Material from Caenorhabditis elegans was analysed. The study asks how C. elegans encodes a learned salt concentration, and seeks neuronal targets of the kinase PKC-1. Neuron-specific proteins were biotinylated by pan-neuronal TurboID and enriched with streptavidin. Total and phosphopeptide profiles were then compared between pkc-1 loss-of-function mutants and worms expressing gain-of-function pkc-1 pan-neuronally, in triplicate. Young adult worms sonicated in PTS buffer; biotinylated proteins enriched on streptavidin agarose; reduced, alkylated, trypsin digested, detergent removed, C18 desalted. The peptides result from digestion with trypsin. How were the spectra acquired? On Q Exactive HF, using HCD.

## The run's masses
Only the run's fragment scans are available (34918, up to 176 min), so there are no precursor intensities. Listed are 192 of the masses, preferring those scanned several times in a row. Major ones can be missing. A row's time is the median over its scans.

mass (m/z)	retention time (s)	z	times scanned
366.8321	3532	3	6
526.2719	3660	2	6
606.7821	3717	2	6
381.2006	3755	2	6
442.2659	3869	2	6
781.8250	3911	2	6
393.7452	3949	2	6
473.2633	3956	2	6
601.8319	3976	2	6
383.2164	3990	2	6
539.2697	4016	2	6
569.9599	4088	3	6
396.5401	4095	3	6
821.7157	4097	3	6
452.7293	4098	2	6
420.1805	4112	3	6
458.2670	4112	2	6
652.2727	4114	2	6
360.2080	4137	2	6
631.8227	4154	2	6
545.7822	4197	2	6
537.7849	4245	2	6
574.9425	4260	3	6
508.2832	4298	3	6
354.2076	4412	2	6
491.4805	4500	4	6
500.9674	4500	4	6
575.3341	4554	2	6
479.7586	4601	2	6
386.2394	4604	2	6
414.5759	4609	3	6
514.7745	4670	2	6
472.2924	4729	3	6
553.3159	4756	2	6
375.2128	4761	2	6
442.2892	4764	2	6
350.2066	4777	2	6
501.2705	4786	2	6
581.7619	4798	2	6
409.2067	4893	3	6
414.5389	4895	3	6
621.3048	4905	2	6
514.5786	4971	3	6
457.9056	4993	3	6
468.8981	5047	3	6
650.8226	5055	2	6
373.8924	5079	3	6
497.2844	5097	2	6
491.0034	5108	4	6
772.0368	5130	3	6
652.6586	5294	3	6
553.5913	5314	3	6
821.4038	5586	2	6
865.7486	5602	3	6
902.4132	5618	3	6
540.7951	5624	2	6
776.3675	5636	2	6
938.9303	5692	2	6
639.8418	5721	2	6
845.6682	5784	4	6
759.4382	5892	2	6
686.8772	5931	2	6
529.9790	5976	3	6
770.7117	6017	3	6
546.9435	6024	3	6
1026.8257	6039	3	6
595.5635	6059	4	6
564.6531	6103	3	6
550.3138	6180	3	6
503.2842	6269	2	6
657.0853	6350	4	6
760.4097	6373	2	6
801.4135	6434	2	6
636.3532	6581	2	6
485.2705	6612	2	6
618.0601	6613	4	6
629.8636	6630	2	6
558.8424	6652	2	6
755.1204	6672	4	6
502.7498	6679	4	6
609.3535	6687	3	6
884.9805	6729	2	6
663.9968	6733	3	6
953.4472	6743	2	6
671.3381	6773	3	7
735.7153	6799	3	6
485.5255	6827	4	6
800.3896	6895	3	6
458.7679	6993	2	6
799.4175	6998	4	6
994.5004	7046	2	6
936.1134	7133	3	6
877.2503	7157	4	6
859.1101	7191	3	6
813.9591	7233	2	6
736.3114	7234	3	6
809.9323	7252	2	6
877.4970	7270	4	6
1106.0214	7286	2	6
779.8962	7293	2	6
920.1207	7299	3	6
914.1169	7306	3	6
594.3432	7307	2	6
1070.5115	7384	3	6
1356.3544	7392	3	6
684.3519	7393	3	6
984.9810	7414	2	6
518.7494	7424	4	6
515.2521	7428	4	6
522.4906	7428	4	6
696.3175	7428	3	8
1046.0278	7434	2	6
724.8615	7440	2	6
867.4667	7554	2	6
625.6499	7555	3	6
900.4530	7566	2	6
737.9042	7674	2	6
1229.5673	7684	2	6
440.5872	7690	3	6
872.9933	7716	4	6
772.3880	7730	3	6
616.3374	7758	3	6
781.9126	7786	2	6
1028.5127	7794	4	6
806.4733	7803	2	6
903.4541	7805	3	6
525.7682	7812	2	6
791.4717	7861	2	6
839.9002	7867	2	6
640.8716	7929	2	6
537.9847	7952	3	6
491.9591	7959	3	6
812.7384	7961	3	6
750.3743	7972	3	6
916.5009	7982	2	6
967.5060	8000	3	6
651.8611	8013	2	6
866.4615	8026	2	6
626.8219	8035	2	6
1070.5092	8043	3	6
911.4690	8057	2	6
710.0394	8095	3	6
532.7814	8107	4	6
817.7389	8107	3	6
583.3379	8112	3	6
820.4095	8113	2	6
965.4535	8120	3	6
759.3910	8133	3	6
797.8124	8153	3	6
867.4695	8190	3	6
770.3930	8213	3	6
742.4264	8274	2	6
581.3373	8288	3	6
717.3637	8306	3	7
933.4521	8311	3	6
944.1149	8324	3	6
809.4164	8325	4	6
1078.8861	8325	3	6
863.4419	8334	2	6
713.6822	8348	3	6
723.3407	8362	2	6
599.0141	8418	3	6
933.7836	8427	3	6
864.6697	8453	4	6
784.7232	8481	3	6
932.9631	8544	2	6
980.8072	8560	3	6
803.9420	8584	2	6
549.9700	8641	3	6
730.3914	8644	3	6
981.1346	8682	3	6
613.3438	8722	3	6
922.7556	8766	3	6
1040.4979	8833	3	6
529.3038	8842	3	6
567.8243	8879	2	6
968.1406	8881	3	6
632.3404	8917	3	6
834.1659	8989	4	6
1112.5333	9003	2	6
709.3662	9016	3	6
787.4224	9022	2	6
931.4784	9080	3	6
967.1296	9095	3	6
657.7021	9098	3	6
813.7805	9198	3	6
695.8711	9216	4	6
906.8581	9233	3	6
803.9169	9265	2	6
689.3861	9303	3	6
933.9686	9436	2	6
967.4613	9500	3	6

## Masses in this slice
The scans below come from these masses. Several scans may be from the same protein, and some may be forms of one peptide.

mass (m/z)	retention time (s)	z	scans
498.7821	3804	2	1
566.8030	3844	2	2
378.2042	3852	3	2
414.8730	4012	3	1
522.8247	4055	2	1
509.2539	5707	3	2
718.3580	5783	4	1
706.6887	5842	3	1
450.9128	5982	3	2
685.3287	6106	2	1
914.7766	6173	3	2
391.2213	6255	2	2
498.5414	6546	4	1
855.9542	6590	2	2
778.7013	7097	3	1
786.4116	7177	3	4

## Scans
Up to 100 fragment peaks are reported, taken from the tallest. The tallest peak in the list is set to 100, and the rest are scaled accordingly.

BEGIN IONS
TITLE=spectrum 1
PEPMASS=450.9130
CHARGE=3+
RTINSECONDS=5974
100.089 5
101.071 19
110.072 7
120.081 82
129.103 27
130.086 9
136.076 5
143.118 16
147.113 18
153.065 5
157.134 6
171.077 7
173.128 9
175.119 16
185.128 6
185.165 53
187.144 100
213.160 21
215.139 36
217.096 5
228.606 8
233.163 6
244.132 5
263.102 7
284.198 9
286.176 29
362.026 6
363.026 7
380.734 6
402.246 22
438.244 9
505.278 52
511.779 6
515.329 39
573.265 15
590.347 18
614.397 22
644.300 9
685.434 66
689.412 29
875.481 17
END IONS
Peptide: QSLFDAVDKVTK
P(correct): 0.99
Other candidates: nothing close
Source protein: proline--tRNA ligase (pars-1, Q22620)
Ion assignments: 120.081 -> immonium F, 689.412 -> y6, 129.103 -> y1-H2O, 101.071 -> a1, 147.113 -> y1, 590.347 -> y5, 875.481 -> y8, 573.265 -> b5-H2O, 130.086 -> y1-NH3, 438.244 -> y8++, 644.300 -> b6-H2O, 380.734 -> y7++, 511.779 -> y9++

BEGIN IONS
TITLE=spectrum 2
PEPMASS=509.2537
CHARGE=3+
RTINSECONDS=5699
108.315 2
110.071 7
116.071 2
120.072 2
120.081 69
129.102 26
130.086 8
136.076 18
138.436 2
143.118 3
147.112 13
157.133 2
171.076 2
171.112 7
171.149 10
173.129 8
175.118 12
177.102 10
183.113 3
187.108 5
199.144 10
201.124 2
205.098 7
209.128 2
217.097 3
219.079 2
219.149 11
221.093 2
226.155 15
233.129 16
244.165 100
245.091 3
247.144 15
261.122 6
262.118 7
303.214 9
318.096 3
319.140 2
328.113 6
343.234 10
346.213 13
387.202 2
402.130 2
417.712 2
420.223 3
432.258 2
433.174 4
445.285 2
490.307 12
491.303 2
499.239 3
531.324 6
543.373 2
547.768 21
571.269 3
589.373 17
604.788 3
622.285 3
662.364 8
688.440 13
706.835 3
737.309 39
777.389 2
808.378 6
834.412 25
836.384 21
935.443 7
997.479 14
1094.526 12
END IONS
Peptide: LGFNPYGDMVEKR
P(correct): 0.99
Other candidates: nothing close
Source protein: Elongation factor Tu, mitochondrial (tufm-1, G5ECM6)
Ion assignments: 120.081 -> immonium F, 834.412 -> y7, 547.768 -> y9++, 136.076 -> immonium Y, 997.479 -> y8, 1094.526 -> y9, 175.118 -> y1, 303.214 -> y2, 662.364 -> y5, 171.112 -> b2, 531.324 -> y4, 433.174 -> int PYGD, 143.118 -> a2, 499.239 -> y8++, 706.835 -> y12++, 604.788 -> y10++, 417.712 -> y7++, 777.389 -> y6, 319.140 -> int GFN, 432.258 -> y3
Likely co-fragmented peptide: KAGYSDDVVVFVPK, 3+, precursor 508.61. Ions: 147.112 -> y1, 244.165 -> y2, 343.234 -> y3, 420.223 -> b4, 589.373 -> y5, 622.285 -> b6, 688.440 -> y6, 737.309 -> b7, 935.443 -> b9

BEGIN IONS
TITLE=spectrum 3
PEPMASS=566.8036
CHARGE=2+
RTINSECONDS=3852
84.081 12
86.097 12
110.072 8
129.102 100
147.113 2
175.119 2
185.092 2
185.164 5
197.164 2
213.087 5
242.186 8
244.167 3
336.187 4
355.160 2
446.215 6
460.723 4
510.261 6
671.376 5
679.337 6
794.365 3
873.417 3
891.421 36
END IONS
Peptide: LKPDFSNSPK
P(correct): 0.99
Other candidates: nothing close
Source protein: Elongation factor Tu, mitochondrial (tufm-1, G5ECM6)
Ion assignments: 129.102 -> y1-H2O, 891.421 -> y8, 84.081 -> immonium K-NH3, 86.097 -> immonium L/I, 242.186 -> b2, 679.337 -> y6, 510.261 -> y9++, 446.215 -> y8++, 794.365 -> y7, 873.417 -> y8-H2O, 244.167 -> y2, 147.113 -> y1

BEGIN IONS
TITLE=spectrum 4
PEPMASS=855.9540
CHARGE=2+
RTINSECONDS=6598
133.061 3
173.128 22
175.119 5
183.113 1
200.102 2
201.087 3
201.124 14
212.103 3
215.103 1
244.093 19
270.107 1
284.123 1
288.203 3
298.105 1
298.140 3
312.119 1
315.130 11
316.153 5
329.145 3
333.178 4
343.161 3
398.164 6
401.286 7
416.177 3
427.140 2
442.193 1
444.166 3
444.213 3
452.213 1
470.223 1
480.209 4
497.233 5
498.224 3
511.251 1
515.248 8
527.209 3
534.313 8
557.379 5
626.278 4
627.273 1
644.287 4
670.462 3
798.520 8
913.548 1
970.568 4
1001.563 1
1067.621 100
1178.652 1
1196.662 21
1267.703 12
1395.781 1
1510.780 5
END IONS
Peptide: TVDQAEPGDQLGVLLR
P(correct): 0.99
Other candidates: nothing close
Source protein: Elongation factor Tu, mitochondrial (tufm-1, G5ECM6)
Ion assignments: 1067.621 -> y10, 173.128 -> a2, 1196.662 -> y11, 244.093 -> int DQ, 201.124 -> b2, 1267.703 -> y12, 315.130 -> int DQA, 798.520 -> y7, 534.313 -> y10++, 515.248 -> b5, 401.286 -> y3, 398.164 -> int PGDQ, 1510.780 -> y14, 316.153 -> b3, 497.233 -> b5-H2O, 557.379 -> y5, 175.119 -> y1, 626.278 -> b6-H2O, 970.568 -> y9, 644.287 -> b6, 329.145 -> int QAE, 444.213 -> b4, 343.161 -> int VDQ, 670.462 -> y6, 288.203 -> y2, 498.224 -> b5-NH3, 298.140 -> b3-H2O, 201.087 -> int AE, 200.102 -> int QA, 511.251 -> int PGDQL, 1178.652 -> y11-H2O, 913.548 -> y8, 270.107 -> int PGD, 183.113 -> b2-H2O, 284.123 -> int EPG, 215.103 -> int VD

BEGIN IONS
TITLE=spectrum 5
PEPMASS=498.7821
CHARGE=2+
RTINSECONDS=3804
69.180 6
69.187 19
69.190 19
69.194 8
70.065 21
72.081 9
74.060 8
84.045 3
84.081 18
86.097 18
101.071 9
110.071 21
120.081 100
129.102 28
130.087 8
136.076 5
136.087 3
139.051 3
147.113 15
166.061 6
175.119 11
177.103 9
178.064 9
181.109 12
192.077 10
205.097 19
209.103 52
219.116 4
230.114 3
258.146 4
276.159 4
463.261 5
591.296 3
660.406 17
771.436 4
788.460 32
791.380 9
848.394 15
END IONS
Peptide: no reliable match

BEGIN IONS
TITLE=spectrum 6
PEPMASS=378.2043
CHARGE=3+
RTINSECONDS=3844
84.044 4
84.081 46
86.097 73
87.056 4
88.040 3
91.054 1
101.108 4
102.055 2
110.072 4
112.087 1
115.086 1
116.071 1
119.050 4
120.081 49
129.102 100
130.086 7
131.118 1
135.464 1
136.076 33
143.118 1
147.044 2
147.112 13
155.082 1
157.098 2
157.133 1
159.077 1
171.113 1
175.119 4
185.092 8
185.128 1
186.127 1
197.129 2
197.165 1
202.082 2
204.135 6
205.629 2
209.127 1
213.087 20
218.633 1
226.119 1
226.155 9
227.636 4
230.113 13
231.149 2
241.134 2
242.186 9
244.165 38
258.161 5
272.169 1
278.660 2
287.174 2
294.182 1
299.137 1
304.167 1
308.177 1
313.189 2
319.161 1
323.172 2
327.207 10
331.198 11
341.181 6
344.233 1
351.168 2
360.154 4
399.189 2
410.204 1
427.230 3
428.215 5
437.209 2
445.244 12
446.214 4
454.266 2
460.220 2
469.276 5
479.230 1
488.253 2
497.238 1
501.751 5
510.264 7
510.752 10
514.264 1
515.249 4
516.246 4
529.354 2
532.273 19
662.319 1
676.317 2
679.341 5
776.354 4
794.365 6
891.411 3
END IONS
The same neutral mass as scan 3, in a different charge state and at about the same time. The peaks in common include that scan's b2, y1, y2, y6, y7, y8++ and y9++.
Peptide: LKPDFSNSPK
P(correct): 0.99
Other candidates: nothing close
Source protein: Elongation factor Tu, mitochondrial (tufm-1, G5ECM6)
Ion assignments: 129.102 -> y1-H2O, 86.097 -> immonium L/I, 120.081 -> immonium F, 84.081 -> immonium K-NH3, 244.165 -> y2, 213.087 -> int PD, 532.273 -> y5, 147.112 -> y1, 445.244 -> y4, 331.198 -> y3, 242.186 -> b2, 226.155 -> y2-H2O, 185.092 -> int SP, 130.086 -> y1-NH3, 510.264 -> y9++, 794.365 -> y7, 341.181 -> int KPD, 428.215 -> y4-NH3, 501.751 -> y9-NH3++, 679.341 -> y6, 360.154 -> int PDF, 101.108 -> immonium K, 87.056 -> immonium N, 446.214 -> y8++, 515.249 -> y5-NH3, 776.354 -> y7-H2O, 227.636 -> b4++, 427.230 -> y4-H2O, 88.040 -> immonium D, 202.082 -> int SN, 454.266 -> b4, 313.189 -> y3-H2O, 437.209 -> y8-H2O++, 488.253 -> int KPDF, 157.098 -> y3-H2O++, 662.319 -> y6-NH3, 299.137 -> int NSP, 514.264 -> y5-H2O, 218.633 -> b4-H2O++

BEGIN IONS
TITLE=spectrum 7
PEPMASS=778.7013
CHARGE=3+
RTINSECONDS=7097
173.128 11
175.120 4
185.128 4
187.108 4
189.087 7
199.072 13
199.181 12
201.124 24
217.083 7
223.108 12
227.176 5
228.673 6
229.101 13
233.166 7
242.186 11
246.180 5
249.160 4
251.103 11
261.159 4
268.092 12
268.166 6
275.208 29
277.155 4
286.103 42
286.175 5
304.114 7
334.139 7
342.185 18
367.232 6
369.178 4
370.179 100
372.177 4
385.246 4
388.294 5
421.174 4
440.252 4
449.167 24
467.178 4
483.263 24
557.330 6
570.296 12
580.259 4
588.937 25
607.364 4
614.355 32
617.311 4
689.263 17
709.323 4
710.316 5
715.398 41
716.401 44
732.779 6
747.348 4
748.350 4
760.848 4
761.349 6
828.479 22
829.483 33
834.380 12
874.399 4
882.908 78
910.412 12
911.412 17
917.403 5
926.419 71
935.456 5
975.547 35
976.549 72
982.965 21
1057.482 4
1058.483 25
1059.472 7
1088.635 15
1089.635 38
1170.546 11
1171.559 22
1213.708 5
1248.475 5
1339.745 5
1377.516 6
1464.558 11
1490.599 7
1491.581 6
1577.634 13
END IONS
Peptide: C[Pyro-carbamidomethyl]IILSPFC[Carbamidomethyl]GRPDC[Carbamidomethyl]EEEIKK
P(correct): 0.40
Other candidates: nothing close
Source protein: proline--tRNA ligase (pars-1, Q22620), if the peptide is right
Ion assignments: 370.179 -> b3, 882.908 -> y14++, 926.419 -> y15++, 275.208 -> y2, 483.263 -> b4, 982.965 -> y16++, 342.185 -> a3, 229.101 -> a2, 834.380 -> y13++, 570.296 -> b5, 1170.546 -> b10-NH3, 761.349 -> y12++ isotope, 935.456 -> y7, 388.294 -> y3, 760.848 -> y12++, 874.399 -> y14-NH3++, 372.177 -> int EEI

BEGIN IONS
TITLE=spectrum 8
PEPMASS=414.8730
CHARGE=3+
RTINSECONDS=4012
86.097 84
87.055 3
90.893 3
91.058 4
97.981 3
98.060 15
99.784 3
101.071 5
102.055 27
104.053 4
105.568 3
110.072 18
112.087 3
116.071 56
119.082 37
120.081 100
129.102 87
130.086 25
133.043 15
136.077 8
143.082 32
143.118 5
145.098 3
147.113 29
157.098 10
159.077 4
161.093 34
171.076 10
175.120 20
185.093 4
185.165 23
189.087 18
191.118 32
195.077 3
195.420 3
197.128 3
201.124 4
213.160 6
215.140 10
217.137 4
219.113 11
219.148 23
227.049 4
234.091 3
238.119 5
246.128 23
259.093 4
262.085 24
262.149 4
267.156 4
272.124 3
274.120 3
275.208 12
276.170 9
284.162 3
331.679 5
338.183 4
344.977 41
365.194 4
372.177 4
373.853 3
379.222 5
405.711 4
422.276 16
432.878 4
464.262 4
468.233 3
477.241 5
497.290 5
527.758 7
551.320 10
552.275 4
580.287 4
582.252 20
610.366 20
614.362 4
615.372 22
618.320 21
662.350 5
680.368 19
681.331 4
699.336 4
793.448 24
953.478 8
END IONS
Peptide: STTC[Carbamidomethyl]IEEFKK
P(correct): 0.99
Other candidates: nothing close
Source protein: proline--tRNA ligase (pars-1, Q22620)
Ion assignments: 120.081 -> immonium F, 129.102 -> y1-H2O, 86.097 -> immonium L/I, 161.093 -> a2, 147.113 -> y1, 102.055 -> immonium E, 130.086 -> y1-NH3, 793.448 -> y6, 680.368 -> y5, 189.087 -> b2, 422.276 -> y3, 133.043 -> immonium C(cam), 275.208 -> y2, 551.320 -> y4, 171.076 -> b2-H2O, 953.478 -> y7, 331.679 -> y5-H2O++, 477.241 -> y7++, 662.350 -> y5-H2O, 267.156 -> y4-H2O++, 372.177 -> int IEE, 468.233 -> y7-H2O++, 272.124 -> b3-H2O

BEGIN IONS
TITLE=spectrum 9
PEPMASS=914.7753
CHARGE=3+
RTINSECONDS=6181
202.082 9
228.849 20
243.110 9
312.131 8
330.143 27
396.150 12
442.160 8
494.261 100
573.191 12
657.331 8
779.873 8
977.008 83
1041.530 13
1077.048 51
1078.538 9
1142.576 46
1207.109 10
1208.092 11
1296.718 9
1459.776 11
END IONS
Peptide: AGNSEMAEPIAIRPTSETVMYPSYK
P(correct): 0.90
Other candidates: nothing close
Source protein: proline--tRNA ligase (pars-1, Q22620)
Ion assignments: 494.261 -> y4, 977.008 -> y17++, 1077.048 -> y19++, 1142.576 -> y20++, 330.143 -> b4, 1041.530 -> y18++, 573.191 -> b6-NH3, 1208.092 -> b23-H2O++, 1207.109 -> y21++, 243.110 -> b3, 202.082 -> int NS, 779.873 -> y13++, 657.331 -> y5, 442.160 -> b5-NH3, 312.131 -> b4-H2O

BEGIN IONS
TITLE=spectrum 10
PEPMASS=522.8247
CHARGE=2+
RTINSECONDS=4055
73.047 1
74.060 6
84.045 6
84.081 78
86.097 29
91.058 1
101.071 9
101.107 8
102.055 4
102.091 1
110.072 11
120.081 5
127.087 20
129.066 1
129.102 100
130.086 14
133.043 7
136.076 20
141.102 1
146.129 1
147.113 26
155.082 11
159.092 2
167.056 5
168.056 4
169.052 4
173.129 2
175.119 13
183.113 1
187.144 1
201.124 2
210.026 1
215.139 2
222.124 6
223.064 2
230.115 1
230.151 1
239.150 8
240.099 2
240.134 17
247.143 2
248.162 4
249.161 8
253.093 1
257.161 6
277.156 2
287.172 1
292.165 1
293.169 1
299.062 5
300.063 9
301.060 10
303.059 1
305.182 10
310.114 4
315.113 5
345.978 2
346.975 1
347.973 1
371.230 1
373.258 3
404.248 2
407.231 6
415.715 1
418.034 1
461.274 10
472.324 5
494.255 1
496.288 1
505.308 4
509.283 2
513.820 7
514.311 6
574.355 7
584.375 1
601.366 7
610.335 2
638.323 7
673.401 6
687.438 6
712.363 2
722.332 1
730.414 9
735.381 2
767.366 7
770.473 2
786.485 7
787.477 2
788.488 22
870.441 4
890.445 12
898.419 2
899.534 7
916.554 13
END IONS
Peptide: KQTLLGVGTK
P(correct): 0.99
Other candidates: nothing close
Source protein: proline--tRNA ligase (pars-1, Q22620)
Ion assignments: 129.102 -> y1-H2O, 84.081 -> immonium K-NH3, 86.097 -> immonium L/I, 147.113 -> y1, 788.488 -> y8, 240.134 -> b2-NH3, 130.086 -> y1-NH3, 916.554 -> y9, 461.274 -> y5, 305.182 -> y3, 101.071 -> immonium Q, 101.107 -> a1, 239.150 -> b2-H2O, 899.534 -> y9-NH3, 513.820 -> precursor-H2O++, 574.355 -> y6, 514.311 -> precursor-NH3++, 257.161 -> b2, 687.438 -> y7, 84.045 -> immonium Q-NH3, 74.060 -> immonium T, 248.162 -> y2, 404.248 -> y4, 770.473 -> y8-H2O, 230.151 -> y2-H2O, 584.375 -> b5, 287.172 -> y3-H2O

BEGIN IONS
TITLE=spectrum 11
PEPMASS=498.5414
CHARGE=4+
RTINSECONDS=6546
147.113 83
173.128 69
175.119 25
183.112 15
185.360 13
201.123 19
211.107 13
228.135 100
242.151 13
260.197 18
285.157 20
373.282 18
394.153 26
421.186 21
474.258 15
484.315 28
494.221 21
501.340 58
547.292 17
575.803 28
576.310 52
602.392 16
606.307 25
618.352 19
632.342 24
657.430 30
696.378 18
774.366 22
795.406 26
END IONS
Peptide: LNIKPNHEFGLAGVQLIK
P(correct): 0.99
Other candidates: nothing close
Source protein: Laminin-like protein epi-1 (epi-1, Q21313)
Ion assignments: 228.135 -> b2, 147.113 -> y1, 501.340 -> y4, 657.430 -> y6, 484.315 -> y4-NH3, 575.803 -> b10++, 632.342 -> b11++, 285.157 -> int GVQ, 260.197 -> y2, 696.378 -> b13++, 373.282 -> y3, 547.292 -> b9++, 211.107 -> b2-NH3, 242.151 -> int QL

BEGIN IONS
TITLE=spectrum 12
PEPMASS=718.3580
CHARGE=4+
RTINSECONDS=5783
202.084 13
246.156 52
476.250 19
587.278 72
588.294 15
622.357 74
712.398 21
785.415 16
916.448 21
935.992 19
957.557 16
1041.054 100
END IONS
Against scan 9, this peptide measures about 128.10 Da heavier. Shifted by that mass, divided by the ion's charge: that scan's y4 to 622.357 (y5 here), y5 to 785.415 (y6 here), y17++ to 1041.054 (y18++ here).
Peptide: AGNSEMAEPIAIRPTSETVMYPSYKK
P(correct): 0.60
Other candidates: nothing close
Source protein: proline--tRNA ligase (pars-1, Q22620), if the peptide is right
Ion assignments: 1041.054 -> y18++, 622.357 -> y5, 916.448 -> y7, 935.992 -> y16++, 476.250 -> int PSYK, 785.415 -> y6

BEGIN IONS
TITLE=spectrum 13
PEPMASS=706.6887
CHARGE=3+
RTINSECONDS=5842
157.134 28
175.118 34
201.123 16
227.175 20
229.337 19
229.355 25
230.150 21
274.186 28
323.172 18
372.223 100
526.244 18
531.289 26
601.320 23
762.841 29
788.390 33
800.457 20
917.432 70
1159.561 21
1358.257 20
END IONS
Peptide: [Acetyl]-STKEEITKEIEEQGAEVR
P(correct): 0.90
Other candidates: nothing close
Source protein: proline--tRNA ligase (pars-1, Q22620)
Ion assignments: 917.432 -> y8, 175.118 -> y1, 788.390 -> y7, 274.186 -> y2, 531.289 -> y5, 601.320 -> b10++, 1159.561 -> y10, 230.150 -> int TK

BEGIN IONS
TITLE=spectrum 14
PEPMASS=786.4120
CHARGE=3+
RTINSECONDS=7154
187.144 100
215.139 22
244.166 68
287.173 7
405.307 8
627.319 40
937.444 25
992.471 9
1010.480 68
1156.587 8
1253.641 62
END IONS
Peptide: TIGTGVFTDVLPPLTNDEKDPK
P(correct): 0.60
Other candidates: nothing close
Source protein: Elongation factor Tu, mitochondrial (tufm-1, G5ECM6), if the peptide is right
Ion assignments: 187.144 -> a2, 244.166 -> y2, 1253.641 -> y11, 627.319 -> y11++, 215.139 -> b2, 1156.587 -> y10

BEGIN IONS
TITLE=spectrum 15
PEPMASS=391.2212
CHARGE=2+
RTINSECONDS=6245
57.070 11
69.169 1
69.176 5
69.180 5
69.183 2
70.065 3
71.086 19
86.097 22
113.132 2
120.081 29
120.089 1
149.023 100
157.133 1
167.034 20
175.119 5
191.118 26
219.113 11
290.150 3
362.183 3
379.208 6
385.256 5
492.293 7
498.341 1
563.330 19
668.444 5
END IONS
Peptide: AFALFGR
P(correct): 0.99
Other candidates: nothing close
Source protein: proline--tRNA ligase (pars-1, Q22620)
Ion assignments: 120.081 -> immonium F, 191.118 -> a2, 86.097 -> immonium L/I, 563.330 -> y5, 219.113 -> b2, 492.293 -> y4, 379.208 -> y3, 175.119 -> y1, 290.150 -> b3, 362.183 -> y3-NH3

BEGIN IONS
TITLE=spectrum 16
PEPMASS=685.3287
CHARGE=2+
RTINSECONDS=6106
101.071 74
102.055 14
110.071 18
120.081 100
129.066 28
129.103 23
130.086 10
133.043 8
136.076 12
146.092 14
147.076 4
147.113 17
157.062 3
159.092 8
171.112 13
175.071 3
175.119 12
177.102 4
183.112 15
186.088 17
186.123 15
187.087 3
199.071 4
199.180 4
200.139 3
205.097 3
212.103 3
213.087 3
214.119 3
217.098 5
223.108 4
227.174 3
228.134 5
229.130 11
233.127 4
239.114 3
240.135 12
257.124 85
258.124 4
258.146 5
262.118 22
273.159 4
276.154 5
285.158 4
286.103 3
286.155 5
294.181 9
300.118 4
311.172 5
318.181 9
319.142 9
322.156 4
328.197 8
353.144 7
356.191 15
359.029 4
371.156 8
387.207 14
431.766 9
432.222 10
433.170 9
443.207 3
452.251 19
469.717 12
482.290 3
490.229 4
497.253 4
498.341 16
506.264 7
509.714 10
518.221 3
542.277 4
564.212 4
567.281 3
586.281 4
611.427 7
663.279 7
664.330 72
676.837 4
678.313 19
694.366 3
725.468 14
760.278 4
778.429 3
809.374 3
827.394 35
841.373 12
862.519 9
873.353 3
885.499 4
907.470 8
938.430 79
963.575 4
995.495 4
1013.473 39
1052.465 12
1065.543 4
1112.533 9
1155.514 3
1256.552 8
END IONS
Against scan 2, the neutral mass is about 156.10 Da lighter. The peaks in common include scan 2's b2. Shifted by that mass: that scan's y2 to 147.113 (y1 here), y3 to 276.154 (y2 here), y5 to 506.264 (y4 here), y7 to 678.313 (y6 here), y8 to 841.373 (y7 here).
Peptide: LGFNPYGDMVEK
P(correct): 0.99
Other candidates: nothing close
Source protein: Elongation factor Tu, mitochondrial (tufm-1, G5ECM6)
Ion assignments: 120.081 -> immonium F, 938.430 -> y8, 129.103 -> y1-H2O, 678.313 -> y6, 147.113 -> y1, 102.055 -> immonium E, 171.112 -> b2, 841.373 -> y7, 1052.465 -> y9, 469.717 -> y8++, 136.076 -> immonium Y, 432.222 -> b4, 130.086 -> y1-NH3, 433.170 -> int PYGD, 318.181 -> b3, 1256.552 -> y11, 663.279 -> int PYGDMV, 506.264 -> y4, 258.146 -> y2-H2O, 276.154 -> y2, 564.212 -> int PYGDM, 518.221 -> y9-NH3++
Likely co-fragmented peptide: AGQVWYPDSAFK, 2+, precursor 684.83. Ions: 129.066 -> b2, 257.124 -> b3, 294.181 -> y2, 356.191 -> b4, 452.251 -> y4, 664.330 -> y6, 827.394 -> y7, 1013.473 -> y8, 1112.533 -> y9

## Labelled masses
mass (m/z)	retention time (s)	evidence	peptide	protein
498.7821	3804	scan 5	no label	-
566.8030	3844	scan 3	LKPDFSNSPK	tufm-1
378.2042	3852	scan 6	LKPDFSNSPK	tufm-1
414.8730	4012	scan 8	STTC[Carbamidomethyl]IEEFKK	pars-1
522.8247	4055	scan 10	KQTLLGVGTK	pars-1
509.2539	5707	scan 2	LGFNPYGDMVEKR	tufm-1
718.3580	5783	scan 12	AGNSEMAEPIAIRPTSETVMYPSYKK (uncertain)	pars-1, if the peptide is right
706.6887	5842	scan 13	[Acetyl]-STKEEITKEIEEQGAEVR	pars-1
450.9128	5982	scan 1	QSLFDAVDKVTK	pars-1
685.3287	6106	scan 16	LGFNPYGDMVEK	tufm-1
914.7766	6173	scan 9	AGNSEMAEPIAIRPTSETVMYPSYK	pars-1
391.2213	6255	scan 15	AFALFGR	pars-1
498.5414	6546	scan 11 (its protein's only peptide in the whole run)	LNIKPNHEFGLAGVQLIK	epi-1 (rests on one peptide)
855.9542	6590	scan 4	TVDQAEPGDQLGVLLR	tufm-1
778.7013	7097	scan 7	C[Pyro-carbamidomethyl]IILSPFC[Carbamidomethyl]GRPDC[Carbamidomethyl]EEEIKK (only a guess)	pars-1, if the peptide is right
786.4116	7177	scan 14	TIGTGVFTDVLPPLTNDEKDPK (uncertain)	tufm-1, if the peptide is right

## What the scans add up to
- Scans 1, 8, 9, 10, 13 and 15: 6 peptides of proline--tRNA ligase (pars-1, Q22620). These scans cover residues 2-19, 85-94, 182-206, 392-403, 497-506 and 573-579 of its 581 residues. Scans 7 and 12 may belong here too.
- Scans 2, 3, 4, 6 and 16: 4 peptides of Elongation factor Tu, mitochondrial (tufm-1, G5ECM6). These scans cover residues 310-325 and 462-484 of its 496 residues. Scan 14 may belong here too.